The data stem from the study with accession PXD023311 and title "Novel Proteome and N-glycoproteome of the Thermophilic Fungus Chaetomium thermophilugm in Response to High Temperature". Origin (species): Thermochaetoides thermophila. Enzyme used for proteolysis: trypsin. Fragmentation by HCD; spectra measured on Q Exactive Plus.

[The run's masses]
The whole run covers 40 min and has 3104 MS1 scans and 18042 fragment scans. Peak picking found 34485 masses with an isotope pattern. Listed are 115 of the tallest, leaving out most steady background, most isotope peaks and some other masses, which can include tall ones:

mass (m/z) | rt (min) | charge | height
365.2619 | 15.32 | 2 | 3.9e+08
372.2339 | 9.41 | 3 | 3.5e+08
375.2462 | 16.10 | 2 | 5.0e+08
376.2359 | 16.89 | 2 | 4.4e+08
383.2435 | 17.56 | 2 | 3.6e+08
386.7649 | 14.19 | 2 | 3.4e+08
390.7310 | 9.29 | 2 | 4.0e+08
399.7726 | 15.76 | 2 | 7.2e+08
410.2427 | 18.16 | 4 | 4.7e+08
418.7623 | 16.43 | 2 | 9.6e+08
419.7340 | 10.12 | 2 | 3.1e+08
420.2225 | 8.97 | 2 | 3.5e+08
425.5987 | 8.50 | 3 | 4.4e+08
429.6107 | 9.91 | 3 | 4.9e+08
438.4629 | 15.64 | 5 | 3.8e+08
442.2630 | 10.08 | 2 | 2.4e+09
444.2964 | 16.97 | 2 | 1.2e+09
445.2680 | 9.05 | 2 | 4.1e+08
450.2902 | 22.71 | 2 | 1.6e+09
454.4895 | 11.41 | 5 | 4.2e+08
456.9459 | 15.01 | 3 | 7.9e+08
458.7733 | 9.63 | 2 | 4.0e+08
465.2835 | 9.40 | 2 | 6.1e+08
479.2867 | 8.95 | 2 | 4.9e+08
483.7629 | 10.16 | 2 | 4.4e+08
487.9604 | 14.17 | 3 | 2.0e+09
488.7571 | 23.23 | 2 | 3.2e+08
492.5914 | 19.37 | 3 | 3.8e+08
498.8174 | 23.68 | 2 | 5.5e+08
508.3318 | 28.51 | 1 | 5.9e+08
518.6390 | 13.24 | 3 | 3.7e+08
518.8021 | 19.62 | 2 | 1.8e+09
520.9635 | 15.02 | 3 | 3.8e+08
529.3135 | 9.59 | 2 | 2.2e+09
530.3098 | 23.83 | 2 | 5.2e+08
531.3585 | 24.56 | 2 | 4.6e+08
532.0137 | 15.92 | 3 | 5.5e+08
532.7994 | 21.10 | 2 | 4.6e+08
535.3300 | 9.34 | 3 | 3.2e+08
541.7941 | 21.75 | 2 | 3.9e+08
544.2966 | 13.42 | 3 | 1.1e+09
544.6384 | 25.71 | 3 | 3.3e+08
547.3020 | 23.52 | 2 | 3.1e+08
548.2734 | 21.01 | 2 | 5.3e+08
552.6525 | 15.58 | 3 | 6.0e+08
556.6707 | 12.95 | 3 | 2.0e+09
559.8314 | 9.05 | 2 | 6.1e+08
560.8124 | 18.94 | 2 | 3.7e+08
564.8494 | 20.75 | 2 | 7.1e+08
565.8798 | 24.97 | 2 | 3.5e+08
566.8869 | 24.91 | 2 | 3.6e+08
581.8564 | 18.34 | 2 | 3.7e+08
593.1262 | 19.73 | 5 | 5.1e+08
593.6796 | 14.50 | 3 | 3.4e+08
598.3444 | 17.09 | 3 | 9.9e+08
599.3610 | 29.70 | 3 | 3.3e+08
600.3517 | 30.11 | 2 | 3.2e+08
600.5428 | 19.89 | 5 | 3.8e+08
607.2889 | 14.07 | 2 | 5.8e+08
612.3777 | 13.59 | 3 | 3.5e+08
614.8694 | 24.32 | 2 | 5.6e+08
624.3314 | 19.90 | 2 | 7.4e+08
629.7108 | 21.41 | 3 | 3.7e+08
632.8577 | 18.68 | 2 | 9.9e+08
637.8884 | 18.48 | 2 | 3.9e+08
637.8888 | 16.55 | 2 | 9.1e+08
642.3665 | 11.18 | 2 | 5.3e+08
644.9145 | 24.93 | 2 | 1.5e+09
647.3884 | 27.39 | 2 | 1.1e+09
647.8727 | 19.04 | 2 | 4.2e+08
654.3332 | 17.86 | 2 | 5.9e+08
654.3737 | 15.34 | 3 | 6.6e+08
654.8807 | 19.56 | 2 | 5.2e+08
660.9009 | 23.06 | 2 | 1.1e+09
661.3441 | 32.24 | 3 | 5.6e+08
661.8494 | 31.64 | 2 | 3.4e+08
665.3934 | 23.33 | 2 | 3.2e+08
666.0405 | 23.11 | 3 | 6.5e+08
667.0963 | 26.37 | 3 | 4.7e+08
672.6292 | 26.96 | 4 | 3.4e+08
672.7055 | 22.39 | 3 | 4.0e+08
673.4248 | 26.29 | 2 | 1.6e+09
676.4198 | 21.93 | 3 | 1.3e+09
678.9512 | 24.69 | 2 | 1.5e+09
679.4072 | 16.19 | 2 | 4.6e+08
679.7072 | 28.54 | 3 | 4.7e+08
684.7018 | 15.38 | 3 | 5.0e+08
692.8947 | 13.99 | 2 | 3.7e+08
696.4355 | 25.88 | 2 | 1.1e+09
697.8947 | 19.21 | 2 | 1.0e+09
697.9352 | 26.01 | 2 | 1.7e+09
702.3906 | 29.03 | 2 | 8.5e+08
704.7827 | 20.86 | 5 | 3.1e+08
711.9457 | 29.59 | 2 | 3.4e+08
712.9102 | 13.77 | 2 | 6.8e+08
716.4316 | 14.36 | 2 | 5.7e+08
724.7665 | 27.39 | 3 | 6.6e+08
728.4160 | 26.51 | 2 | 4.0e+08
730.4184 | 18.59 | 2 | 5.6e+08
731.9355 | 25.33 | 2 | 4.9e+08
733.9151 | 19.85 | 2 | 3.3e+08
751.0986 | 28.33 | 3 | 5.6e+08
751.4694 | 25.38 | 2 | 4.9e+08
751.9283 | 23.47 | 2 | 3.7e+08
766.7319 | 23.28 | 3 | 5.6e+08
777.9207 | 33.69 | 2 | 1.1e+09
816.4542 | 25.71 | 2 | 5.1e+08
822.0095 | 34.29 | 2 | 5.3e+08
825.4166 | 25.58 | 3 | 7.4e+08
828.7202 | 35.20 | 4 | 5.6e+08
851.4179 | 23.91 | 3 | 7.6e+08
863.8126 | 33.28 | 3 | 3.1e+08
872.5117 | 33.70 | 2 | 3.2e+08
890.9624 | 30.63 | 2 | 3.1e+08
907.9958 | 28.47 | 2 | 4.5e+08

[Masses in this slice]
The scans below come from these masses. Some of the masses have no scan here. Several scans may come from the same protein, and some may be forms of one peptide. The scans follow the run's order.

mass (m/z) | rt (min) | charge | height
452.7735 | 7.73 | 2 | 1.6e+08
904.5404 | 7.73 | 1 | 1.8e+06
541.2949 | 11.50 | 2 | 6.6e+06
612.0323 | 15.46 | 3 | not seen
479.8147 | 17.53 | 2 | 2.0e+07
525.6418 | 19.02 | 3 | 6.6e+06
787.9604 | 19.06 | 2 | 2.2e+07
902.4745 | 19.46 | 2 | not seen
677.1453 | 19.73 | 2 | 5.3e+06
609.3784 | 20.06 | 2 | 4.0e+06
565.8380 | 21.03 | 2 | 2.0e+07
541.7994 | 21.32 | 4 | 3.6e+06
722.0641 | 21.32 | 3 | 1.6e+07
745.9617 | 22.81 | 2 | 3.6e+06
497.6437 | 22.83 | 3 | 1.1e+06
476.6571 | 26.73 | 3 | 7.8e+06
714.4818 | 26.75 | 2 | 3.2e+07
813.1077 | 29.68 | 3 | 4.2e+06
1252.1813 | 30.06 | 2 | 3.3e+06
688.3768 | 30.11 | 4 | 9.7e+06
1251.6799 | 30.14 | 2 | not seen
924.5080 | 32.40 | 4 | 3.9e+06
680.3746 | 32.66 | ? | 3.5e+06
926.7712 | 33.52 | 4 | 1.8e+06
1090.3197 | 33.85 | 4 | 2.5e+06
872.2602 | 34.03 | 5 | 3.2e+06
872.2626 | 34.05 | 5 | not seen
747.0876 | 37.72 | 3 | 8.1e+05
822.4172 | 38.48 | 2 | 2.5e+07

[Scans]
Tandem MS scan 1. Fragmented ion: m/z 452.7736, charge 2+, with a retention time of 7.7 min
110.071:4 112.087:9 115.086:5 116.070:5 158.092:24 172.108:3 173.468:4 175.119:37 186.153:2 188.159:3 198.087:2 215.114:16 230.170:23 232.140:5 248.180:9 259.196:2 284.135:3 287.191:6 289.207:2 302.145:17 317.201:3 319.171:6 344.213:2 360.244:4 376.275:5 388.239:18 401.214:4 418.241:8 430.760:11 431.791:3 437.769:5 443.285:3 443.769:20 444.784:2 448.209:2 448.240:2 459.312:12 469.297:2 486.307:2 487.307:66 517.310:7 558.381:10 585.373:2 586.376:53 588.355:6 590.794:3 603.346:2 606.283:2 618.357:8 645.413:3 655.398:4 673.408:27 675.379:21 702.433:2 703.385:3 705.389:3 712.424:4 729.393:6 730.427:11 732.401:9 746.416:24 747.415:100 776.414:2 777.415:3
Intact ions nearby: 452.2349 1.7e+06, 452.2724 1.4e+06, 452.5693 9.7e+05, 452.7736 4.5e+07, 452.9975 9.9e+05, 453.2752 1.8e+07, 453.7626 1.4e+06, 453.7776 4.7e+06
Peaks accounted for:
y(1)+	175.12
y(2)+	232.14
y(3)+	319.17
y(4)+	418.24
y(5)+	517.31
y(6)+	618.36
b(1)+	287.19
b(2)+	388.24
b(3)+	487.31
b(4)+	586.38
b(5)+	673.41
b(6)+	730.43
y(1)-NH3+	158.09
y(2)-NH3+	215.11
y(3)-NH3+	302.15
y(4)-NH3+	401.21
b(3)-H2O+	469.30
b(5)-H2O+	655.40
b(6)-H2O+	712.42
a(1)+	259.20
a(2)+	360.24
a(3)+	459.31
a(4)+	558.38
a(5)+	645.41
a(6)+	702.43
precursor-H2O++	443.77
immonium R-NH3	112.09
cleaved tag	230.17
Suggested sequence: (+229.16)-GTVVSGR
Reliability: 0.99
Protein: Elongation factor Tu (CTHT_0065730, G0SGB5, Chaetomium thermophilum)

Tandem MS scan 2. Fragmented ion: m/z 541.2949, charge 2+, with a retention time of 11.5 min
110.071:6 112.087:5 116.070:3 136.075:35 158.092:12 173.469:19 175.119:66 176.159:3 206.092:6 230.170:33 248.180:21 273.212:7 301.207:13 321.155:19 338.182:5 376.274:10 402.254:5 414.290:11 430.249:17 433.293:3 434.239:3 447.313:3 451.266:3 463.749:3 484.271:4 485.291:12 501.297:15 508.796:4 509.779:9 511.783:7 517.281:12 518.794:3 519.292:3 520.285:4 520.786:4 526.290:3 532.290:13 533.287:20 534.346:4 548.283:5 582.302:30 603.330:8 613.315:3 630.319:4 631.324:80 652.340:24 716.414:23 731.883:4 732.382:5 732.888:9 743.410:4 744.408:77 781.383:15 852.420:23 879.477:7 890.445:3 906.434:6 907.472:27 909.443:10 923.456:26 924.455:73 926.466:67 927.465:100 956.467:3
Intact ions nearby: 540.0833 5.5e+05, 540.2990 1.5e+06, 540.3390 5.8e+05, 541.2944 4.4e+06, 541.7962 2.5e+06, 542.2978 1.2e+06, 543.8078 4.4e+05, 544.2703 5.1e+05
Peaks accounted for:
y(1)+	175.12
y(2)+	338.18
y(3)+	451.27
y(5)+	652.34
y(6)+	781.38
b(1)+	301.21
b(2)+	430.25
b(3)+	517.28
b(4)+	631.32
b(5)+	744.41
b(6)+	907.47
y(1)-NH3+	158.09
y(2)-NH3+	321.16
y(3)-NH3+	434.24
y(4)-NH3+	548.28
b(4)-H2O+	613.32
b(6)-NH3+	890.45
a(1)+	273.21
a(2)+	402.25
a(4)+	603.33
a(5)+	716.41
a(6)+	879.48
precursor-H2O++	532.29
immonium R-NH3	112.09
immonium Y	136.08
cleaved tag	230.17
Suggested sequence: (+229.16)-AESNLYR
Reliability: 0.99
Protein: S-methyl-5'-thioadenosine phosphorylase (CTHT_0044080, G0S904, Chaetomium thermophilum)

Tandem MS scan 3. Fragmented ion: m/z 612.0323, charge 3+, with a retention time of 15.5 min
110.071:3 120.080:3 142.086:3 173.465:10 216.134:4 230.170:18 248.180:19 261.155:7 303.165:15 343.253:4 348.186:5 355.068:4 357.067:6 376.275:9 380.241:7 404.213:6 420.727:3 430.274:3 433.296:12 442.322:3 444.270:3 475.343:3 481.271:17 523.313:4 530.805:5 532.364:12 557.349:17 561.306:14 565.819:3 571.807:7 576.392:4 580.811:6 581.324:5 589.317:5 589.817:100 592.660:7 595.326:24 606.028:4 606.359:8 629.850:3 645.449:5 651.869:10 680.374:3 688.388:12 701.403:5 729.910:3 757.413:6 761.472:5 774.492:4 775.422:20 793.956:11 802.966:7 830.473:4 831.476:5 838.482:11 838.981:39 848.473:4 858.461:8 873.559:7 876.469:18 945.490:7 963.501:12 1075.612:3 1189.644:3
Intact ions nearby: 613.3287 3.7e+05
Peaks accounted for:
y(1)+	376.28
y(2)+	433.30
y(3)+	532.36
y(4)+	645.45
y(5)+	774.49
y(6)+	873.56
y(8)+	1075.61
b(2)++	380.24
b(4)++	481.27
b(5)++	530.81
b(6)+	1189.64
b(6)++	595.33
b(7)++	651.87
b(8)++	701.40
b(9)++	729.91
precursor-H2O+++	606.03
precursor-NH3+++	606.36
cleaved tag	230.17
Suggested sequence: (+229.16)-K(+229.16)D(+57.02)SDVEIVGK(+229.16)
Reliability: 0.90
Protein: Elongation factor Tu (CTHT_0065730, G0SGB5, Chaetomium thermophilum)

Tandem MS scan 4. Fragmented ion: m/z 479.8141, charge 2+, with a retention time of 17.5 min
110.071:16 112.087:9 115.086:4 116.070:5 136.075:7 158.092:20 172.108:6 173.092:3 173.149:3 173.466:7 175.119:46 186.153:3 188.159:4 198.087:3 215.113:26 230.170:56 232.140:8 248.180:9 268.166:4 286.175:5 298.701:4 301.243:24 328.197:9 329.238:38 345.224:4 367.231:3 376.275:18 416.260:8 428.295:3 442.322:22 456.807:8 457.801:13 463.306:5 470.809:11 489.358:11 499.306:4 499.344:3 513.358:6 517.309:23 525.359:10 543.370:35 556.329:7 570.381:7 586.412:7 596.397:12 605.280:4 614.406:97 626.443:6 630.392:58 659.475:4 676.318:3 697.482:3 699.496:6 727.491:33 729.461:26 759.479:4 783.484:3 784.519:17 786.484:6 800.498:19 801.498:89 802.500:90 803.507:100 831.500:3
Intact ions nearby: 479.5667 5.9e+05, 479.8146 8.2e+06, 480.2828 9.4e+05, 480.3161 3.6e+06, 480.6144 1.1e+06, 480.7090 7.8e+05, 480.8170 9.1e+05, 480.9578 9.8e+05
Peaks accounted for:
y(1)+	175.12
y(2)+	232.14
y(3)+	345.22
y(4)+	416.26
y(5)+	517.31
y(6)+	630.39
b(1)+	329.24
b(2)+	442.32
b(3)+	543.37
b(4)+	614.41
b(5)+	727.49
b(6)+	784.52
y(1)-NH3+	158.09
y(2)-NH3+	215.11
y(3)-NH3+	328.20
b(3)-H2O+	525.36
b(4)-H2O+	596.40
a(1)+	301.24
a(4)+	586.41
a(5)+	699.50
precursor-H2O++	470.81
internal-TA	173.09
internal-ITA-H2O	268.17
internal-ITA	286.18
immonium R-NH3	112.09
cleaved tag	230.17
Suggested sequence: (+229.16)-VITALGR
Reliability: 0.60
Next best: (+229.16)-VITAIGR - 0.35
Protein: Structural maintenance of chromosomes protein (CTHT_0066330, G0SGH3, Chaetomium thermophilum)

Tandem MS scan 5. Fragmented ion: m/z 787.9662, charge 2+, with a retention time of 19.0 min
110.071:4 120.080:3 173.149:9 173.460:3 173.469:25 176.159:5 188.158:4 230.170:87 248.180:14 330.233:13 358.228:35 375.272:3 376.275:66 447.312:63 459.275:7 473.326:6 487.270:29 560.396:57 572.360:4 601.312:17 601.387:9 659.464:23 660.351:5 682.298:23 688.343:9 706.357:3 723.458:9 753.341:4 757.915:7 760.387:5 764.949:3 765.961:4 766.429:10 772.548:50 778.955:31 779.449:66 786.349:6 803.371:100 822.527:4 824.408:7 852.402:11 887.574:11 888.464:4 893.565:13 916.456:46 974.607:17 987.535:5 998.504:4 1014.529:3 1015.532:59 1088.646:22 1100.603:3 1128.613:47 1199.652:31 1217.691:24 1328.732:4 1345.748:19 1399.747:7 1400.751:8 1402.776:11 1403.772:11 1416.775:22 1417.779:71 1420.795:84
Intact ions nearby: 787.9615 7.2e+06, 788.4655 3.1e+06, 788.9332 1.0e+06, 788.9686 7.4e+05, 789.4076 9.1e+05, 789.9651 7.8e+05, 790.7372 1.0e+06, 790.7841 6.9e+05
Peaks accounted for:
y(1)+	376.28
y(2)+	447.31
y(3)+	560.40
y(4)+	659.46
y(5)+	772.55
y(6)+	887.57
y(7)+	974.61
y(8)+	1088.65
y(9)+	1217.69
b(1)+	358.23
b(2)+	487.27
b(3)+	601.31
b(4)+	688.34
b(5)+	803.37
b(6)+	916.46
b(7)+	1015.53
b(8)+	1128.61
b(9)+	1199.65
b(5)-NH3+	786.35
b(7)-NH3+	998.50
a(1)+	330.23
a(2)+	459.28
a(4)+	660.35
a(6)+	888.46
a(7)+	987.54
precursor-H2O++	778.96
precursor-NH3++	779.45
cleaved tag	230.17
Suggested sequence: (+229.16)-QENSDLVLAK(+229.16)
Reliability: 0.90
Protein: S-methyl-5'-thioadenosine phosphorylase (CTHT_0044080, G0S904, Chaetomium thermophilum)

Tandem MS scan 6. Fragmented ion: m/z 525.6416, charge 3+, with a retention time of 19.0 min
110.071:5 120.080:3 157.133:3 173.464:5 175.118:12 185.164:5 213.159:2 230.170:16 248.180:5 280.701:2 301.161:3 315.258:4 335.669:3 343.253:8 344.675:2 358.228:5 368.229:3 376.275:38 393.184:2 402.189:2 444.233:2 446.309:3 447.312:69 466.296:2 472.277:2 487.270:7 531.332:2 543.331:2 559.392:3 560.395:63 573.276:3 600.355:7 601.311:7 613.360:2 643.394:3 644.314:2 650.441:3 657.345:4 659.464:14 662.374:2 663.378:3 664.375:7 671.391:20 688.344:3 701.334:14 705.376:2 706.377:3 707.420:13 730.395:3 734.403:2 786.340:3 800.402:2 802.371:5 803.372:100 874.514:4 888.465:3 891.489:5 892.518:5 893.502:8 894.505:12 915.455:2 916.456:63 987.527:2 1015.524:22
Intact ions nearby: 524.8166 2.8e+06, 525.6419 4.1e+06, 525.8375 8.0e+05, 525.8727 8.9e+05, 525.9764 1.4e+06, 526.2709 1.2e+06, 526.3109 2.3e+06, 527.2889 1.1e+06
Same neutral mass as scan 5, at another charge and at about the same time. Shared peaks include scan 5's b(4)+, b(5)+, b(6)+, b(7)+, y(1)+, y(2)+, y(3)+ and y(4)+.
Peaks accounted for:
y(1)+	376.28
y(2)+	447.31
y(3)+	560.40
y(3)++	280.70
y(4)+	659.46
b(1)+	358.23
b(2)+	487.27
b(3)+	601.31
b(4)+	688.34
b(5)+	803.37
b(6)+	916.46
b(7)+	1015.52
b(5)-NH3+	786.34
a(6)+	888.47
a(7)+	987.53
internal-LV-CO	185.16
internal-LV	213.16
cleaved tag	230.17
Suggested sequence: (+229.16)-QENSDLVLAK(+229.16)
Reliability: 0.99
Protein: S-methyl-5'-thioadenosine phosphorylase (CTHT_0044080, G0S904, Chaetomium thermophilum)

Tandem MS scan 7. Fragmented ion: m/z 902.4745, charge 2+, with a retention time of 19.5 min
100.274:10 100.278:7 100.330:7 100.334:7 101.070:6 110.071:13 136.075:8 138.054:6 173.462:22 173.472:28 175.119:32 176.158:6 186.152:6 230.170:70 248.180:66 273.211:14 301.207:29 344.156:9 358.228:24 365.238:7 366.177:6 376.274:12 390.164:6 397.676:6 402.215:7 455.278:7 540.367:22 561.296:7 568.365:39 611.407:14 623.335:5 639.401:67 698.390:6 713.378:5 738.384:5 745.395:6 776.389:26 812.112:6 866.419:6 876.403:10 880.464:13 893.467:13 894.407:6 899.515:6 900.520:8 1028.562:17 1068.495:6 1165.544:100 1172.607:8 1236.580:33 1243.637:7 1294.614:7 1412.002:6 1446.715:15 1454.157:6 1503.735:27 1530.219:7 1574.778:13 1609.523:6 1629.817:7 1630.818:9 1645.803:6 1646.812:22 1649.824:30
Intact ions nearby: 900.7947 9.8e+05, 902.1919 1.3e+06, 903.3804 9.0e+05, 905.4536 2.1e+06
Peaks accounted for:
y(1)+	175.12
y(5)+	561.30
y(8)+	776.39
y(10)+	1068.50
y(11)+	1165.54
y(12)+	1236.58
y(14)+	1446.72
y(15)+	1503.74
b(1)+	301.21
b(2)+	358.23
b(3)+	455.28
b(4)+	568.37
b(5)+	639.40
b(7)+	899.52
b(8)+	1028.56
b(10)+	1172.61
b(11)+	1243.64
b(15)+	1629.82
y(3)-NH3+	344.16
a(1)+	273.21
a(4)+	540.37
a(5)+	611.41
precursor-H2O++	893.47
internal-PYE	390.16
immonium Y	136.08
cleaved tag	230.17
b(15)+ isotope	1630.82
Suggested sequence: (+229.16)-AGPLAPYEGSATVGER
Reliability: 0.99
Protein: Uncharacterized protein (CTHT_0012170, G0S132, Chaetomium thermophilum)

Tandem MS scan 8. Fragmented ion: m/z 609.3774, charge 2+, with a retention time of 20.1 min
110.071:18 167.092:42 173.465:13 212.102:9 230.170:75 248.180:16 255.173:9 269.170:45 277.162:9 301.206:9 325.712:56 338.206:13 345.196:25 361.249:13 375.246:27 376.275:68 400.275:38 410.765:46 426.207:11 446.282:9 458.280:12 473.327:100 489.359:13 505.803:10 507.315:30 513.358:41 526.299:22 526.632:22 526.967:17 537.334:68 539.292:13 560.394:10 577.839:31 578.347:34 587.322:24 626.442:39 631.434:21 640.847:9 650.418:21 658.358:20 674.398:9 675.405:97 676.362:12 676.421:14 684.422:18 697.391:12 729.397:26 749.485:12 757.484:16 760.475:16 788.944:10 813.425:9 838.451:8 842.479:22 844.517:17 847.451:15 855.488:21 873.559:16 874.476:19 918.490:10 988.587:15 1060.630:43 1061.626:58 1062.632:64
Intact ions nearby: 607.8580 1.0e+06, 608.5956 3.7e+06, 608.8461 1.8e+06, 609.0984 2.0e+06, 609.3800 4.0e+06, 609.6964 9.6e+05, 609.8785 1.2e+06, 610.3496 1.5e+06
Peaks accounted for:
y(1)+	376.28
y(2)+	489.36
y(3)+	560.39
y(4)+	631.43
y(5)+	760.48
y(6)+	873.56
b(1)+	345.20
b(2)+	458.28
b(3)+	587.32
b(4)+	658.36
b(5)+	729.40
b(6)+	842.48
cleaved tag	230.17
Suggested sequence: (+229.16)-DLEAAIK(+229.16)
Reliability: 0.85
Next best: (+229.16)-DIEAAIK(+229.16) - 0.10
Protein: Structural maintenance of chromosomes protein (CTHT_0066330, G0SGH3, Chaetomium thermophilum)

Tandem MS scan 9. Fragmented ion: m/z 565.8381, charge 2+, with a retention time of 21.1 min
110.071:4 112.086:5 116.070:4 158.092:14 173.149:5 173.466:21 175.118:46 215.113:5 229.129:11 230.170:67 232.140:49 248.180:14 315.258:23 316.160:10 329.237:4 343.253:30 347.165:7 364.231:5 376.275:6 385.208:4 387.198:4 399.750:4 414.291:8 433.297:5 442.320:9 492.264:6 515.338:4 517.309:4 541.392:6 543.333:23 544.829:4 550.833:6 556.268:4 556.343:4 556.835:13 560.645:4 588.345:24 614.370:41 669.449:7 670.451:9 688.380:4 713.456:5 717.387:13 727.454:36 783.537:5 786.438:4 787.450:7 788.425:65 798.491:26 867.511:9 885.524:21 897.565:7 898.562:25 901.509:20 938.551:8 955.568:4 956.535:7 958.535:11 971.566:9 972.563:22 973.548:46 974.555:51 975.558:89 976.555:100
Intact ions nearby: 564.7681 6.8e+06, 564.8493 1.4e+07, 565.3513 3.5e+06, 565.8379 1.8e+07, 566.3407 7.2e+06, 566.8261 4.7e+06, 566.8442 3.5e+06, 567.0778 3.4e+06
Peaks accounted for:
y(1)+	175.12
y(5)+	517.31
y(6)+	588.35
y(7)+	717.39
y(8)+	788.43
b(1)+	343.25
b(2)+	414.29
b(3)+	543.33
b(4)+	614.37
b(5)+	727.45
b(6)+	798.49
b(7)+	885.52
y(1)-NH3+	158.09
y(2)-NH3+	229.13
y(3)-NH3+	316.16
y(4)-NH3+	387.20
b(7)-H2O+	867.51
b(8)-H2O+	938.55
a(1)+	315.26
a(3)+	515.34
precursor-H2O++	556.84
internal-AEAL	385.21
immonium R-NH3	112.09
cleaved tag	230.17
Suggested sequence: (+229.16)-IAEALASAR
Reliability: 0.99
Protein: HPt domain-containing protein (CTHT_0013690, G0S1I2, Chaetomium thermophilum)

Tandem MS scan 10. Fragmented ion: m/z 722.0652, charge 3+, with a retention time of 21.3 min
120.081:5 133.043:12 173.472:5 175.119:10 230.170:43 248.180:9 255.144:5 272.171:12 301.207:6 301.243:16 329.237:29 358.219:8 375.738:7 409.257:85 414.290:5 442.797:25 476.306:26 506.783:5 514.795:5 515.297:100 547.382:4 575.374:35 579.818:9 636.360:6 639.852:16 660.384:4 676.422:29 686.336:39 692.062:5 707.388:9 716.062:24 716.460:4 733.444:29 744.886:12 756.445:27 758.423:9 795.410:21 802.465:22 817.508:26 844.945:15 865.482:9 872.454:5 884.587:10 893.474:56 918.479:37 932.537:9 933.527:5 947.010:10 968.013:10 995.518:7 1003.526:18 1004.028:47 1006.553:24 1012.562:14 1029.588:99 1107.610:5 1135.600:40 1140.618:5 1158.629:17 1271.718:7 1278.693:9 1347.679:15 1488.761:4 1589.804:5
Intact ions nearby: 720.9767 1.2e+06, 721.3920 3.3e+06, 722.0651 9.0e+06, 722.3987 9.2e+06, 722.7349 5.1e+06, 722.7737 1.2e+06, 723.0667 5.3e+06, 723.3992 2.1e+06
Peaks accounted for:
y(1)+	175.12
y(2)+	272.17
y(4)+	716.46
y(5)+	817.51
y(5)++	409.26
y(6)+	932.54
y(7)+	1029.59
y(7)++	515.30
y(8)+	1158.63
y(8)++	579.82
y(9)+	1271.72
y(9)++	636.36
y(11)+	1488.76
y(11)++	744.89
y(12)+	1589.80
y(12)++	795.41
y(13)++	844.95
y(14)++	918.48
b(1)+	329.24
b(2)+	476.31
b(3)+	575.37
b(4)+	676.42
b(5)+	733.44
b(6)+	893.47
b(7)+	1006.55
b(8)+	1135.60
b(10)+	1347.68
b(13)++	947.01
y(2)-NH3+	255.14
y(7)-NH3+	1012.56
y(7)-NH3++	506.78
y(8)-H2O+	1140.62
a(1)+	301.24
a(3)+	547.38
a(6)+	865.48
a(8)+	1107.61
precursor-H2O+++	716.06
internal-PDTSK(+229.16)	758.42
immonium F	120.08
immonium C(cam)	133.04
cleaved tag	230.17
Suggested sequence: (+229.16)-VFVTGC(+57.02)LEPDTSK(+229.16)PR
Reliability: 0.99
Protein: Alpha-1,2-mannosyltransferase-like protein (CTHT_0072470, G0SFX3, Chaetomium thermophilum)

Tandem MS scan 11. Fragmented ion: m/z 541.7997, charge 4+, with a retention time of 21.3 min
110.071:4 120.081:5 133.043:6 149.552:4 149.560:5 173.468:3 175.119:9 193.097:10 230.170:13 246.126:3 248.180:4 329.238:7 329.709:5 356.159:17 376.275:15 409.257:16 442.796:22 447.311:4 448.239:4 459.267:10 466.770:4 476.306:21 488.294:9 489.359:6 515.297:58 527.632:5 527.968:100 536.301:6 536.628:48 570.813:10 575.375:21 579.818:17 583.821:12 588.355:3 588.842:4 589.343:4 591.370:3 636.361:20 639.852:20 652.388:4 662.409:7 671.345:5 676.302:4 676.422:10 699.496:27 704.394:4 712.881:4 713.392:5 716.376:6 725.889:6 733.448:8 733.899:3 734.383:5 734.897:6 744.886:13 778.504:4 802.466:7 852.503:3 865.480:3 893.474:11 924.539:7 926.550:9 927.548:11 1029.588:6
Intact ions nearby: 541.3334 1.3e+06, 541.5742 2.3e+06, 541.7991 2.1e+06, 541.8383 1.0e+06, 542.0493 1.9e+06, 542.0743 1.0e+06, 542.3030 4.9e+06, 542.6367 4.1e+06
Same neutral mass as scan 10, at another charge and at about the same time. Recurring here: that scan's b(6)+, y(1)+, y(5)++, y(7)+, y(7)++, y(8)++, y(9)++ and y(11)++.
Peaks accounted for:
y(1)+	175.12
y(5)++	409.26
y(6)++	466.77
y(7)+	1029.59
y(7)++	515.30
y(8)++	579.82
y(9)++	636.36
y(10)++	716.38
y(11)++	744.89
b(1)+	329.24
b(2)+	476.31
b(3)+	575.38
b(4)+	676.42
b(5)+	733.45
b(6)+	893.47
y(8)-H2O++	570.81
a(6)+	865.48
immonium F	120.08
immonium C(cam)	133.04
cleaved tag	230.17
Suggested sequence: (+229.16)-VFVTGC(+57.02)LEPDTSK(+229.16)PR
Reliability: 0.99
Protein: Alpha-1,2-mannosyltransferase-like protein (CTHT_0072470, G0SFX3, Chaetomium thermophilum)

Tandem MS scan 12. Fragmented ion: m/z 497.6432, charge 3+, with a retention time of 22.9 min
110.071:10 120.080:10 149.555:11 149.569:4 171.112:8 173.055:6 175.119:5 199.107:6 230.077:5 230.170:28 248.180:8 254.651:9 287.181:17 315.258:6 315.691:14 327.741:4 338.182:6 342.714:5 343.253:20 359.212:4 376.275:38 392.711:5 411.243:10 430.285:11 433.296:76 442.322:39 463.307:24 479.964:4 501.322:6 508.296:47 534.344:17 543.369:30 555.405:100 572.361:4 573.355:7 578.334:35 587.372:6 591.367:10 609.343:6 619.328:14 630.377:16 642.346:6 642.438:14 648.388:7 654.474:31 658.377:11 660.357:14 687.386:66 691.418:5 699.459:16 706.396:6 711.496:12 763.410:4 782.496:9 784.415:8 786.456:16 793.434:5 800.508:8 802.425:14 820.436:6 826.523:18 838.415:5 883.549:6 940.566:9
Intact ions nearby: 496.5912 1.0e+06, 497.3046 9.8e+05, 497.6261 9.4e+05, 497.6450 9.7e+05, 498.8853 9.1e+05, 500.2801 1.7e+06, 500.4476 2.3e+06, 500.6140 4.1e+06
Peaks accounted for:
y(1)+	376.28
y(2)+	463.31
y(3)+	578.33
y(4)+	691.42
b(2)+	430.29
b(3)+	543.37
b(4)+	642.44
b(5)+	699.46
b(6)+	800.51
b(6)-H2O+	782.50
cleaved tag	230.17
Suggested sequence: (+229.16)-TVLVGTLDSK(+229.16)
Reliability: 0.99
Protein: Uncharacterized protein (CTHT_0065610, G0SGA3, Chaetomium thermophilum)

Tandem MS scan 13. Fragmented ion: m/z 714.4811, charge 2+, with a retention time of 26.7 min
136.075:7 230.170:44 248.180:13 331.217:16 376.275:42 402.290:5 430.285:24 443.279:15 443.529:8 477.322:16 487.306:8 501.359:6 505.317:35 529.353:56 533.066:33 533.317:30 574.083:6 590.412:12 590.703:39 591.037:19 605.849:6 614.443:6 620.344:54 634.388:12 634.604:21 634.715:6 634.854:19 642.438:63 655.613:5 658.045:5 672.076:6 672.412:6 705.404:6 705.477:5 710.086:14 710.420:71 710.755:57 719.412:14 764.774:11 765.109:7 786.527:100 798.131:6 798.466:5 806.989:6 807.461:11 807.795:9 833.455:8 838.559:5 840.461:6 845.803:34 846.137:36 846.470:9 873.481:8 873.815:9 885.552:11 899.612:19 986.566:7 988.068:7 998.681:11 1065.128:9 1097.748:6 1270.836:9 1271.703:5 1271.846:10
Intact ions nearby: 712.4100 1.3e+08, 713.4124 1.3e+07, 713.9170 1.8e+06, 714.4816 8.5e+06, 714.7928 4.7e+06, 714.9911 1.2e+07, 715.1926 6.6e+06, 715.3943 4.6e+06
Peaks accounted for:
y(1)+	376.28
y(2)+	477.32
y(3)+	590.41
y(5)+	786.53
y(6)+	899.61
y(7)+	998.68
y(8)+	1097.75
b(1)+	331.22
b(2)+	430.29
b(3)+	529.35
b(4)+	642.44
b(6)+	838.56
a(2)+	402.29
a(3)+	501.36
a(4)+	614.44
precursor-H2O++	705.48
cleaved tag	230.17
Suggested sequence: (+229.16)-TVVIPVITK(+229.16)
Reliability: 0.99
Protein: Putative GTP binding protein (CTHT_0012160, G0S131, Chaetomium thermophilum)

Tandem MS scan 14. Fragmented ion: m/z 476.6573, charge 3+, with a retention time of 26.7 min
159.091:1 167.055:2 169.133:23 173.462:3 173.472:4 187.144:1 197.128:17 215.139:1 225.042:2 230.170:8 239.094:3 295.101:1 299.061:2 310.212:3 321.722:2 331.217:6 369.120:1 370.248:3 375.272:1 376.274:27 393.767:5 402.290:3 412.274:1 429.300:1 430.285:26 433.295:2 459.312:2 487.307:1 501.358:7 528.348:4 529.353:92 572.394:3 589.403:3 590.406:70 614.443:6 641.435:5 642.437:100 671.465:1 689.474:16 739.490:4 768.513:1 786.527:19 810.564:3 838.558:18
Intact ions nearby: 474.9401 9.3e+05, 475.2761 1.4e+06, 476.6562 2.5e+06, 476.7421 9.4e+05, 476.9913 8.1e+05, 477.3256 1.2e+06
Same neutral mass as scan 13, in a different charge state and at about the same time. Recurring here: that scan's b(1)+, b(2)+, b(3)+, b(4)+, b(6)+, y(1)+, y(3)+ and y(5)+.
Peaks accounted for:
y(1)+	376.27
y(3)+	590.41
y(4)+	689.47
y(5)+	786.53
y(5)++	393.77
b(1)+	331.22
b(2)+	430.29
b(3)+	529.35
b(4)+	642.44
b(5)+	739.49
b(6)+	838.56
y(2)-H2O+	459.31
y(3)-H2O+	572.39
y(4)-H2O+	671.47
y(5)-H2O+	768.51
b(2)-H2O+	412.27
a(2)+	402.29
a(3)+	501.36
a(4)+	614.44
a(6)+	810.56
internal-PV-CO	169.13
internal-IT-CO	187.14
internal-PV	197.13
internal-IT	215.14
internal-VIP	310.21
cleaved tag	230.17
Suggested sequence: (+229.16)-TVVIPVITK(+229.16)
Reliability: 0.99
Protein: Putative GTP binding protein (CTHT_0012160, G0S131, Chaetomium thermophilum)

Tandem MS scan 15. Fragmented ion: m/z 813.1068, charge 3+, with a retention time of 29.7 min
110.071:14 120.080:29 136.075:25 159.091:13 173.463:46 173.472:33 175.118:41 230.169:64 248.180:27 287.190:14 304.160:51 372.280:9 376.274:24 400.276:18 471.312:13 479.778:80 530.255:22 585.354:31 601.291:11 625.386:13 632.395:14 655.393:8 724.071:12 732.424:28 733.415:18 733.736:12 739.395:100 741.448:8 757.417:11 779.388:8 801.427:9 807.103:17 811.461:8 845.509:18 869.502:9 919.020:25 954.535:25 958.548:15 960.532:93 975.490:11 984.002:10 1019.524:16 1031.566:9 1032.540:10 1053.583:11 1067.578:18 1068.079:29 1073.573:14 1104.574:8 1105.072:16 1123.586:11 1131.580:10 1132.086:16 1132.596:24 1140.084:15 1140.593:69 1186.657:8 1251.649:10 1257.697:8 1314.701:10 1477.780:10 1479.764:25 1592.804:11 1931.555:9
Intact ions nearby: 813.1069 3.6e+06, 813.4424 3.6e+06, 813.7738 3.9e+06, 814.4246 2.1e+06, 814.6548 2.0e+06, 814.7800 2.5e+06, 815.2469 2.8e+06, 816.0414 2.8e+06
Peaks accounted for:
y(1)+	175.12
y(2)+	304.16
y(4)+	530.26
y(5)+	601.29
y(6)+	958.55
y(6)++	479.78
y(7)+	1073.57
y(8)+	1186.66
y(9)+	1257.70
y(11)+	1477.78
y(11)++	739.40
y(12)+	1592.80
y(15)++	984.00
y(16)++	1019.52
b(1)+	287.19
b(2)+	400.28
b(3)+	471.31
b(4)+	585.35
b(5)+	732.42
b(6)+	845.51
b(7)+	960.53
b(8)+	1123.59
b(10)+	1251.65
b(12)+	1479.76
b(13)++	919.02
b(14)++	954.54
b(16)++	1067.58
y(15)-NH3++	975.49
a(2)+	372.28
precursor-H2O+++	807.10
internal-K(+229.16)APE	655.39
immonium F	120.08
immonium Y	136.08
cleaved tag	230.17
b(16)++ isotope	1068.08
Suggested sequence: (+229.16)-GLANFLDYGAIDK(+229.16)APEER
Reliability: 0.99
Protein: Elongation factor Tu (CTHT_0065730, G0SGB5, Chaetomium thermophilum)

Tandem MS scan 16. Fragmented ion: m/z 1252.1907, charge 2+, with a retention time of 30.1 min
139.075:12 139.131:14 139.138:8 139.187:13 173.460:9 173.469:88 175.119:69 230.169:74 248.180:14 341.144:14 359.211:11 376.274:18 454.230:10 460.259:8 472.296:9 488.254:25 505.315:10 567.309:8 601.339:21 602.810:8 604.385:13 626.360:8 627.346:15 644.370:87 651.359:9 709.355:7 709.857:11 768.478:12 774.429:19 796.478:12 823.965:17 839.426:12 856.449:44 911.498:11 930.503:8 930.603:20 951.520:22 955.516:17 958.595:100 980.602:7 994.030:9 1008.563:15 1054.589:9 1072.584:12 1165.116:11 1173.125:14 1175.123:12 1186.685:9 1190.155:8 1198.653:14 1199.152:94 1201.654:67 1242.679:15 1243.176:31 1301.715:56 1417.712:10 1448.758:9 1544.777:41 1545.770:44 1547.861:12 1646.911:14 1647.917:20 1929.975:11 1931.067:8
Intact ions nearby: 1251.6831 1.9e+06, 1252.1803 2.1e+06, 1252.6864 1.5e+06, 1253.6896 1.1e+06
Peaks accounted for:
y(1)+	175.12
y(5)+	644.37
y(7)+	856.45
y(8)+	955.52
y(9)+	1054.59
y(10)+	1201.65
y(13)+	1544.78
y(14)++	951.52
y(16)++	1072.58
b(1)+	359.21
b(2)+	488.25
b(3)+	601.34
b(4)+	958.60
b(6)+	1186.69
b(7)+	1301.72
b(9)+	1547.86
b(9)++	774.43
b(10)+	1646.91
b(10)++	823.97
b(13)++	994.03
y(5)-H2O+	626.36
y(5)-NH3+	627.35
y(7)-NH3+	839.43
a(2)+	460.26
a(4)+	930.60
precursor-H2O++	1242.68
precursor-NH3++	1243.18
internal-PDQ	341.14
internal-PDQI	454.23
internal-PDQII	567.31
cleaved tag	230.17
y(13)+ isotope	1545.77
b(10)+ isotope	1647.92
Suggested sequence: (+229.16)-EEIK(+229.16)PMDFVVPDQIIDR selected as M+1
Reliability: 0.99
Protein: S-methyl-5'-thioadenosine phosphorylase (CTHT_0044080, G0S904, Chaetomium thermophilum)

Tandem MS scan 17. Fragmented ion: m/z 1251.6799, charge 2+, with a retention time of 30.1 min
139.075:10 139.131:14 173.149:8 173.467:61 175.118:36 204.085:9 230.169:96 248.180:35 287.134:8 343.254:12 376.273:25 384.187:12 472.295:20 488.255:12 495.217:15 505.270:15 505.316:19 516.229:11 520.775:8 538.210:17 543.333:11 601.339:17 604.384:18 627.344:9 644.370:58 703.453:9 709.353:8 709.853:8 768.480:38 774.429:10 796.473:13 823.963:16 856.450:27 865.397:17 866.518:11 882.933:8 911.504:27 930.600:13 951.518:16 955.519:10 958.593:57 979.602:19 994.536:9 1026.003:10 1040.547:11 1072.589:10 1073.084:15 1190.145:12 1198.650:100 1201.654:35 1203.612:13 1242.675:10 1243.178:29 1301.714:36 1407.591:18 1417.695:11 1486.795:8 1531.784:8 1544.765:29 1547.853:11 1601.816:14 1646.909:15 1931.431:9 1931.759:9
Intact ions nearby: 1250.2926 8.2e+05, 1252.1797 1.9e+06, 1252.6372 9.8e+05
Peaks accounted for:
y(1)+	175.12
y(5)+	644.37
y(7)+	856.45
y(8)+	955.52
y(10)+	1201.65
y(13)+	1544.77
y(14)++	951.52
y(16)++	1072.59
b(2)+	488.26
b(3)+	601.34
b(4)+	958.59
b(7)+	1301.71
b(9)+	1547.85
b(9)++	774.43
b(10)+	1646.91
b(10)++	823.96
y(5)-NH3+	627.34
a(4)+	930.60
precursor-H2O++	1242.68
precursor-NH3++	1243.18
cleaved tag	230.17
y(16)++ isotope	1073.08
Suggested sequence: (+229.16)-EEIK(+229.16)PMDFVVPDQIIDR
Reliability: 0.99
Protein: S-methyl-5'-thioadenosine phosphorylase (CTHT_0044080, G0S904, Chaetomium thermophilum)

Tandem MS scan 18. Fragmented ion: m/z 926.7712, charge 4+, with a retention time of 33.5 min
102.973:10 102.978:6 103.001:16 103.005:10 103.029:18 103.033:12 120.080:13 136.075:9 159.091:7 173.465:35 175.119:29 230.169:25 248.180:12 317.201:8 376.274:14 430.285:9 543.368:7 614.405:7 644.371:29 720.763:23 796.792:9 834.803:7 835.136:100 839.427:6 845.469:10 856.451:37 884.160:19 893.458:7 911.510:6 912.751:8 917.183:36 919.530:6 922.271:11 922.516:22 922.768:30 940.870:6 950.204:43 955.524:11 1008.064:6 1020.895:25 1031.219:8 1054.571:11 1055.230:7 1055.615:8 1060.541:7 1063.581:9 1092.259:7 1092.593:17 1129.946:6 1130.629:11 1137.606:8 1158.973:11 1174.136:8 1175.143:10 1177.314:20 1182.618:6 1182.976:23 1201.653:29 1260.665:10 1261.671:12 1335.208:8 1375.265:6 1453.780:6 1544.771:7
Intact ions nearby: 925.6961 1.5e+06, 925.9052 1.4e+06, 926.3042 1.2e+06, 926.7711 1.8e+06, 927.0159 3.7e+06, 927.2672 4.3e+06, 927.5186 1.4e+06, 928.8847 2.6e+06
Against scan 17, this peptide measures about 1201.71 Da heavier. The peaks in common include that scan's y(1)+, y(5)+, y(7)+, y(8)+, y(10)+ and y(13)+. Moved by the same mass, divided by the ion's charge: scan 17's b(9)++ to 1375.27 (b(21)++ here).
Peaks accounted for:
y(1)+	175.12
y(5)+	644.37
y(7)+	856.45
y(8)+	955.52
y(10)+	1201.65
y(13)+	1544.77
y(15)++	1008.06
y(27)+++	1092.26
y(28)+++	1129.95
b(1)+	317.20
b(2)+	430.29
b(3)+	543.37
b(4)+	614.41
b(14)++	845.47
b(16)+++	720.76
b(18)+++	796.79
b(19)+++	835.14
b(20)+++	884.16
b(21)++	1375.27
b(21)+++	917.18
b(22)+++	950.20
b(24)+++	1020.90
b(25)+++	1063.58
b(28)+++	1177.31
y(7)-NH3+	839.43
y(21)-NH3++	1335.21
precursor-NH3++++	922.52
immonium F	120.08
cleaved tag	230.17
precursor-NH3++++ isotope	922.77
y(27)+++ isotope	1092.59
Suggested sequence: (+229.16)-SIIAFSAVGSLREEIK(+229.16)PMDFVVPDQIIDR
Reliability: 0.90
Protein: S-methyl-5'-thioadenosine phosphorylase (CTHT_0044080, G0S904, Chaetomium thermophilum)

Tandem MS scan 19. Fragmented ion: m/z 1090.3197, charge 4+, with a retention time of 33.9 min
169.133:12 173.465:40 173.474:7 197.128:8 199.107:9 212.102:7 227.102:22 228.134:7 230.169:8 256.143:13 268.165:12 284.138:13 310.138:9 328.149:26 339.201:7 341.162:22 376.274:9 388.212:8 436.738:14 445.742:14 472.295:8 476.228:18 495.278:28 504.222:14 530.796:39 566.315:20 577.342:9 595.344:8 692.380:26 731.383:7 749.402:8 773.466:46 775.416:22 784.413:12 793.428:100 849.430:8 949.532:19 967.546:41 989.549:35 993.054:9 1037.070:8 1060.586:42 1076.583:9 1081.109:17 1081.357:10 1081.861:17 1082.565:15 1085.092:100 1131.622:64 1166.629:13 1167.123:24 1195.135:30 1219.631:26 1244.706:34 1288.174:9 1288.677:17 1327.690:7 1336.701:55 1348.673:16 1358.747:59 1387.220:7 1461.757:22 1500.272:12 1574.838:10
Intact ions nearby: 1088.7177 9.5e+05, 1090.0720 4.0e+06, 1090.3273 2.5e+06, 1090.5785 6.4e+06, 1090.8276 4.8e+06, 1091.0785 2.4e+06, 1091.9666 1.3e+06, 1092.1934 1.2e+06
Peaks accounted for:
y(5)+	577.34
y(7)+	773.47
y(9)+	967.55
y(10)+	1082.57
y(11)+	1219.63
y(12)+	1348.67
y(13)+	1461.76
y(13)++	731.38
y(14)+	1574.84
y(17)++	949.53
y(18)++	993.05
y(20)++	1085.09
y(21)++	1166.63
y(22)++	1195.14
y(23)++	1288.17
y(24)++	1336.70
y(25)++	1387.22
y(27)++	1500.27
b(2)+	472.30
b(4)+	692.38
b(5)+	793.43
b(7)+	989.55
b(8)+	1060.59
b(9)+	1131.62
b(10)+	1244.71
b(11)+	1358.75
y(20)-NH3++	1076.58
y(24)-H2O++	1327.69
b(5)-H2O+	775.42
internal-PV-CO	169.13
internal-PV	197.13
internal-TP	199.11
internal-NP	212.10
internal-PE	227.10
internal-LN	228.13
internal-PW-CO	256.14
internal-PVA	268.17
internal-PW	284.14
internal-PET-H2O	310.14
internal-PET	328.15
internal-PVAA	339.20
internal-PWG	341.16
internal-PWGY	504.22
internal-PSSPIL	595.34
cleaved tag	230.17
y(21)++ isotope	1167.12
y(23)++ isotope	1288.68
Suggested sequence: (+229.16)-LEGYTPVAALNPETPWGYPSSPILILEHN(+0.98)GHPVAFLAR selected as M+1
Reliability: 0.90
Protein: S-methyl-5'-thioadenosine phosphorylase (CTHT_0044080, G0S904, Chaetomium thermophilum)

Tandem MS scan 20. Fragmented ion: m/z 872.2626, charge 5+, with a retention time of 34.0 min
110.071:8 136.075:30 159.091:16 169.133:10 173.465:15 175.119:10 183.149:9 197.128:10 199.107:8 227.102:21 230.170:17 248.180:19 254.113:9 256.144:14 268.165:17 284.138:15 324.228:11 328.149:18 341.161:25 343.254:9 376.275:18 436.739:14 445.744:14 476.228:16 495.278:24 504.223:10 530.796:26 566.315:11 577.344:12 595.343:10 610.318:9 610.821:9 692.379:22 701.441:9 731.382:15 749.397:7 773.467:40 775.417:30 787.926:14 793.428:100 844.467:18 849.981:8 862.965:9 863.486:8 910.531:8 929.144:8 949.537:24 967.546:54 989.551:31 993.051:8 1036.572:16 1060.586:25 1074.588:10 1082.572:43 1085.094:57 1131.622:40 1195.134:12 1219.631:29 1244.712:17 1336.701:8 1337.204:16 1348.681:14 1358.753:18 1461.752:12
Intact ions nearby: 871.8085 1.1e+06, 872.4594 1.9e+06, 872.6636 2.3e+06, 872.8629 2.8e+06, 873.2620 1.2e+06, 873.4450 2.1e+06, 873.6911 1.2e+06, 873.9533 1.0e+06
Peaks accounted for:
y(1)+	175.12
y(5)+	577.34
y(7)+	773.47
y(8)+	910.53
y(9)+	967.55
y(10)+	1082.57
y(11)+	1219.63
y(11)++	610.32
y(12)+	1348.68
y(13)+	1461.75
y(13)++	731.38
y(14)++	787.93
y(15)++	844.47
y(17)++	949.54
y(18)++	993.05
y(19)++	1036.57
y(20)++	1085.09
y(22)++	1195.13
y(24)++	1336.70
b(1)+	343.25
b(4)+	692.38
b(5)+	793.43
b(7)+	989.55
b(8)+	1060.59
b(9)+	1131.62
b(10)+	1244.71
b(11)+	1358.75
b(5)-H2O+	775.42
internal-PV-CO	169.13
internal-PV	197.13
internal-TP	199.11
internal-PE	227.10
internal-PW-CO	256.14
internal-PVA	268.17
internal-PW	284.14
internal-PIL	324.23
internal-PET	328.15
internal-PWG	341.16
internal-PWGY	504.22
internal-PSSPIL	595.34
immonium H	110.07
immonium Y	136.08
immonium W	159.09
cleaved tag	230.17
y(11)++ isotope	610.82
y(24)++ isotope	1337.20
Suggested sequence: (+229.16)-LEGYTPVAALNPETPWGYPSSPILILEHN(+0.98)GHPVAFLAR
Reliability: 0.99
Protein: S-methyl-5'-thioadenosine phosphorylase (CTHT_0044080, G0S904, Chaetomium thermophilum)

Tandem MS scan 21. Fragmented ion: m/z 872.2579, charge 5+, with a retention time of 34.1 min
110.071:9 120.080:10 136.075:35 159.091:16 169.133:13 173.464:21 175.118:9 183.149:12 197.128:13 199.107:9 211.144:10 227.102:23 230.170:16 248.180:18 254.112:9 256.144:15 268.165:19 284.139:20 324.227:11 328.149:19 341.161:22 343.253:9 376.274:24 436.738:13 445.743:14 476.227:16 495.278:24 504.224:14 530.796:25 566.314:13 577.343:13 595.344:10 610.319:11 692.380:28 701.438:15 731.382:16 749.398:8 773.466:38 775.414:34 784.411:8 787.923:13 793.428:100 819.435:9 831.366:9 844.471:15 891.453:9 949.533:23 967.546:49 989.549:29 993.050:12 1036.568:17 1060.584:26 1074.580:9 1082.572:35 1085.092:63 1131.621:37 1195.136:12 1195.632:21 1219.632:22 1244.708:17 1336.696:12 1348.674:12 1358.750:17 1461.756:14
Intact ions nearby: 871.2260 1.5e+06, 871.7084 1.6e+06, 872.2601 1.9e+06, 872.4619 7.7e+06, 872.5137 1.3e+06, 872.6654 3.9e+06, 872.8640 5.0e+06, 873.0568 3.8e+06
Same precursor as scan 20 and at about the same time. Shared peaks include that scan's y(14)++, y(15)++, y(17)++, y(18)++, y(19)++, y(20)++, y(22)++ and y(24)++.
Peaks accounted for:
y(1)+	175.12
y(5)+	577.34
y(7)+	773.47
y(9)+	967.55
y(10)+	1082.57
y(11)+	1219.63
y(11)++	610.32
y(12)+	1348.67
y(13)+	1461.76
y(13)++	731.38
y(14)++	787.92
y(15)++	844.47
y(17)++	949.53
y(18)++	993.05
y(19)++	1036.57
y(20)++	1085.09
y(22)++	1195.14
y(24)++	1336.70
b(1)+	343.25
b(4)+	692.38
b(5)+	793.43
b(7)+	989.55
b(8)+	1060.58
b(9)+	1131.62
b(10)+	1244.71
b(11)+	1358.75
b(5)-H2O+	775.41
internal-PV-CO	169.13
internal-PI-CO	183.15
internal-PV	197.13
internal-TP	199.11
internal-PI	211.14
internal-PE	227.10
internal-PW-CO	256.14
internal-PVA	268.17
internal-PW	284.14
internal-PIL	324.23
internal-PET	328.15
internal-PWG	341.16
internal-PWGY	504.22
internal-PSSPIL	595.34
immonium H	110.07
immonium F	120.08
immonium Y	136.08
immonium W	159.09
cleaved tag	230.17
y(22)++ isotope	1195.63
Suggested sequence: (+229.16)-LEGYTPVAALNPETPWGYPSSPILILEHN(+0.98)GHPVAFLAR
Reliability: 0.99
Protein: S-methyl-5'-thioadenosine phosphorylase (CTHT_0044080, G0S904, Chaetomium thermophilum)

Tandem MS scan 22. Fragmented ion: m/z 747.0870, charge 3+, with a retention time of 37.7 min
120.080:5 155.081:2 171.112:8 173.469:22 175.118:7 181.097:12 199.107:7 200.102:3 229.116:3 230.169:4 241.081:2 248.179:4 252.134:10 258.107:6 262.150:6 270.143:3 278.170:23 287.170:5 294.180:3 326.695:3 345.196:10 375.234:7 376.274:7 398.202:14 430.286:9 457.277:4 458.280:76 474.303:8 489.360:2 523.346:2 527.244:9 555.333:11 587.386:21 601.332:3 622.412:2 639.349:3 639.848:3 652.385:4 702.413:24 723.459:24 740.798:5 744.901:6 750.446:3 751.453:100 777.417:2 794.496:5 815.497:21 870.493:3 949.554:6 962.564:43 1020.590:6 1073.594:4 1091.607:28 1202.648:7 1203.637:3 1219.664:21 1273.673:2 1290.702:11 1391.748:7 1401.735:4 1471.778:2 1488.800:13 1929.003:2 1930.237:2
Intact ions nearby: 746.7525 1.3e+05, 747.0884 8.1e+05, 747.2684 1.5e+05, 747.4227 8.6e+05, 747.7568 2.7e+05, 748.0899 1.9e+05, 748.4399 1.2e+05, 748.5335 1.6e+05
Peaks accounted for:
y(1)+	175.12
y(2)+	262.15
y(3)+	375.23
y(4)+	474.30
y(5)+	587.39
y(6)+	702.41
y(7)+	815.50
y(8)+	962.56
y(9)+	1091.61
y(10)+	1219.66
y(11)+	1290.70
y(12)+	1391.75
y(13)+	1488.80
y(13)++	744.90
b(1)+	345.20
b(2)+	458.28
b(3)+	555.33
b(4)+	652.39
b(5)+	751.45
b(7)+	949.55
b(8)+	1020.59
y(4)-NH3+	457.28
y(9)-H2O+	1073.59
y(10)-NH3+	1202.65
y(10)-H2O++	601.33
y(11)-NH3+	1273.67
y(13)-NH3+	1471.78
a(2)+	430.29
a(5)+	723.46
internal-PT-CO	171.11
internal-PT-H2O	181.10
internal-PT	199.11
internal-AQ	200.10
internal-ID	229.12
internal-PTA-H2O	252.13
internal-QE	258.11
internal-PTA	270.14
internal-PPV	294.18
internal-PTAQ	398.20
internal-PTAQE	527.24
immonium F	120.08
cleaved tag	230.17
Suggested sequence: (+229.16)-DIPPVPTAQEFIDIVLSR
Reliability: 0.99
Protein: Nucleolar GTP-binding protein 1 (NOG1, G0S8F1, Chaetomium thermophilum)

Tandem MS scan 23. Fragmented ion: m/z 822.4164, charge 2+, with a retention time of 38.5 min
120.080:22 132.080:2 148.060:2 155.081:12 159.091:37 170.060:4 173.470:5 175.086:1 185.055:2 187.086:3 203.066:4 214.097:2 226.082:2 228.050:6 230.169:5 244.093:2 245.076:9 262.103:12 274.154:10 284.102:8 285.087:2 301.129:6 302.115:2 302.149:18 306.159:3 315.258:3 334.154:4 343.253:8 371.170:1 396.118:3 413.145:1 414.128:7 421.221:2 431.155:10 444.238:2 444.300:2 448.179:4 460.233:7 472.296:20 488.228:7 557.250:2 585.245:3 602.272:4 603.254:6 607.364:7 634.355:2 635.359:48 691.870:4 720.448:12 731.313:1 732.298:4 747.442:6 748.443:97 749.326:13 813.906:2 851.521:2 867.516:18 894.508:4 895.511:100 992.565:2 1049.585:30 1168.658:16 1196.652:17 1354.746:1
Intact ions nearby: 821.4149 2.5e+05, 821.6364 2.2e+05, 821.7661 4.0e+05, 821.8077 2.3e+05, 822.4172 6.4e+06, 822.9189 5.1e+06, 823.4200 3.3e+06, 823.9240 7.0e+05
Peaks accounted for:
y(1)+	148.06
y(2)+	262.10
y(3)+	448.18
y(6)+	749.33
b(1)+	343.25
b(2)+	472.30
b(3)+	635.36
b(4)+	748.44
b(5)+	895.51
b(6)+	992.57
b(7)+	1049.59
b(8)+	1196.65
y(2)-H2O+	244.09
y(2)-NH3+	245.08
y(3)-NH3+	431.16
y(6)-H2O+	731.31
y(6)-NH3+	732.30
a(1)+	315.26
a(2)+	444.30
a(3)+	607.36
a(4)+	720.45
a(5)+	867.52
a(8)+	1168.66
precursor-NH3++	813.91
internal-PG	155.08
internal-WN	301.13
internal-FPG	302.15
internal-FW-CO	306.16
internal-FW	334.15
internal-PGFW	488.23
internal-PGFWN	602.27
immonium F	120.08
immonium W	159.09
cleaved tag	230.17
Suggested sequence: (+229.16)-IEYLFPGFWNE
Reliability: 0.99
Protein: S-methyl-5'-thioadenosine phosphorylase (CTHT_0044080, G0S904, Chaetomium thermophilum)

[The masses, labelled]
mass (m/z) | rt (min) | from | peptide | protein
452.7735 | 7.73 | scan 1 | (+229.16)-GTVVSGR | Elongation factor Tu (G0SGB5)
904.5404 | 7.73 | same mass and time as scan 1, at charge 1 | (+229.16)-GTVVSGR | Elongation factor Tu (G0SGB5)
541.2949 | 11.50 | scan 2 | (+229.16)-AESNLYR | S-methyl-5'-thioadenosine phosphorylase (G0S904)
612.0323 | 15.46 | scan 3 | (+229.16)-K(+229.16)D(+57.02)SDVEIVGK(+229.16) | Elongation factor Tu (G0SGB5)
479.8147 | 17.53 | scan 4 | (+229.16)-VITALGR (I or L uncertain) | Structural maintenance of chromosomes protein (G0SGH3)
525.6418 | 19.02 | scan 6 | (+229.16)-QENSDLVLAK(+229.16) | S-methyl-5'-thioadenosine phosphorylase (G0S904)
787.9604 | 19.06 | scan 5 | (+229.16)-QENSDLVLAK(+229.16) | S-methyl-5'-thioadenosine phosphorylase (G0S904)
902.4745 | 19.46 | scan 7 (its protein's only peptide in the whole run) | (+229.16)-AGPLAPYEGSATVGER | Uncharacterized protein (G0S132) (rests on one peptide)
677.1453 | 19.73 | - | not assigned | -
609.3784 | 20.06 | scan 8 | (+229.16)-DLEAAIK(+229.16) | Structural maintenance of chromosomes protein (G0SGH3)
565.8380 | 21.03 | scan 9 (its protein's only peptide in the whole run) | (+229.16)-IAEALASAR | HPt domain-containing protein (G0S1I2) (rests on one peptide)
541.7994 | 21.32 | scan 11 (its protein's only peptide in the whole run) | (+229.16)-VFVTGC(+57.02)LEPDTSK(+229.16)PR | Alpha-1,2-mannosyltransferase-like protein (G0SFX3) (rests on one peptide)
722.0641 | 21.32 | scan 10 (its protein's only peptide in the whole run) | (+229.16)-VFVTGC(+57.02)LEPDTSK(+229.16)PR | Alpha-1,2-mannosyltransferase-like protein (G0SFX3) (rests on one peptide)
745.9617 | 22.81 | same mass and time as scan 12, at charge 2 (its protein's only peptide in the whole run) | (+229.16)-TVLVGTLDSK(+229.16) | Uncharacterized protein (G0SGA3) (rests on one peptide)
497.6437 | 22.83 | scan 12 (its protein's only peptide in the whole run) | (+229.16)-TVLVGTLDSK(+229.16) | Uncharacterized protein (G0SGA3) (rests on one peptide)
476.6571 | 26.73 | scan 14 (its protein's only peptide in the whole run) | (+229.16)-TVVIPVITK(+229.16) | Putative GTP binding protein (G0S131) (rests on one peptide)
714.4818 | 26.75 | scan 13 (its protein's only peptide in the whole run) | (+229.16)-TVVIPVITK(+229.16) | Putative GTP binding protein (G0S131) (rests on one peptide)
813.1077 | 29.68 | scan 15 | (+229.16)-GLANFLDYGAIDK(+229.16)APEER | Elongation factor Tu (G0SGB5)
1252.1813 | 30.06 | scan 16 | (+229.16)-EEIK(+229.16)PMDFVVPDQIIDR selected as M+1 | S-methyl-5'-thioadenosine phosphorylase (G0S904)
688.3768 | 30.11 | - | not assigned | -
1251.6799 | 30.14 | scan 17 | (+229.16)-EEIK(+229.16)PMDFVVPDQIIDR | S-methyl-5'-thioadenosine phosphorylase (G0S904)
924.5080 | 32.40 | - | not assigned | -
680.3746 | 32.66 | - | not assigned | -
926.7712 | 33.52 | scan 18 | (+229.16)-SIIAFSAVGSLREEIK(+229.16)PMDFVVPDQIIDR | S-methyl-5'-thioadenosine phosphorylase (G0S904)
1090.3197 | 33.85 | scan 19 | (+229.16)-LEGYTPVAALNPETPWGYPSSPILILEHN(+0.98)GHPVAFLAR selected as M+1 | S-methyl-5'-thioadenosine phosphorylase (G0S904)
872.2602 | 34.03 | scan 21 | (+229.16)-LEGYTPVAALNPETPWGYPSSPILILEHN(+0.98)GHPVAFLAR | S-methyl-5'-thioadenosine phosphorylase (G0S904)
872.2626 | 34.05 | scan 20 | (+229.16)-LEGYTPVAALNPETPWGYPSSPILILEHN(+0.98)GHPVAFLAR | S-methyl-5'-thioadenosine phosphorylase (G0S904)
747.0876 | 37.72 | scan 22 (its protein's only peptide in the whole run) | (+229.16)-DIPPVPTAQEFIDIVLSR | NOG1 (rests on one peptide)
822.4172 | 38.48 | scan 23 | (+229.16)-IEYLFPGFWNE | S-methyl-5'-thioadenosine phosphorylase (G0S904)

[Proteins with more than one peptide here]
- Scans 1, 3 and 15: 3 peptides of Elongation factor Tu (CTHT_0065730, G0SGB5, Chaetomium thermophilum). These scans cover residues 82-99, 269-275 and 283-292 of its 444 residues.
- Scans 2, 5, 6, 16, 17, 18, 19, 20, 21 and 23: 6 peptides of S-methyl-5'-thioadenosine phosphorylase (CTHT_0044080, G0S904, Chaetomium thermophilum). These scans cover residues 26-63, 91-119, 183-189, 262-271 and 298-308 of its 308 residues.
- Scans 4 and 8: 2 peptides of Structural maintenance of chromosomes protein (CTHT_0066330, G0SGH3, Chaetomium thermophilum). These scans cover residues 571-577 and 873-879 of its 1264 residues.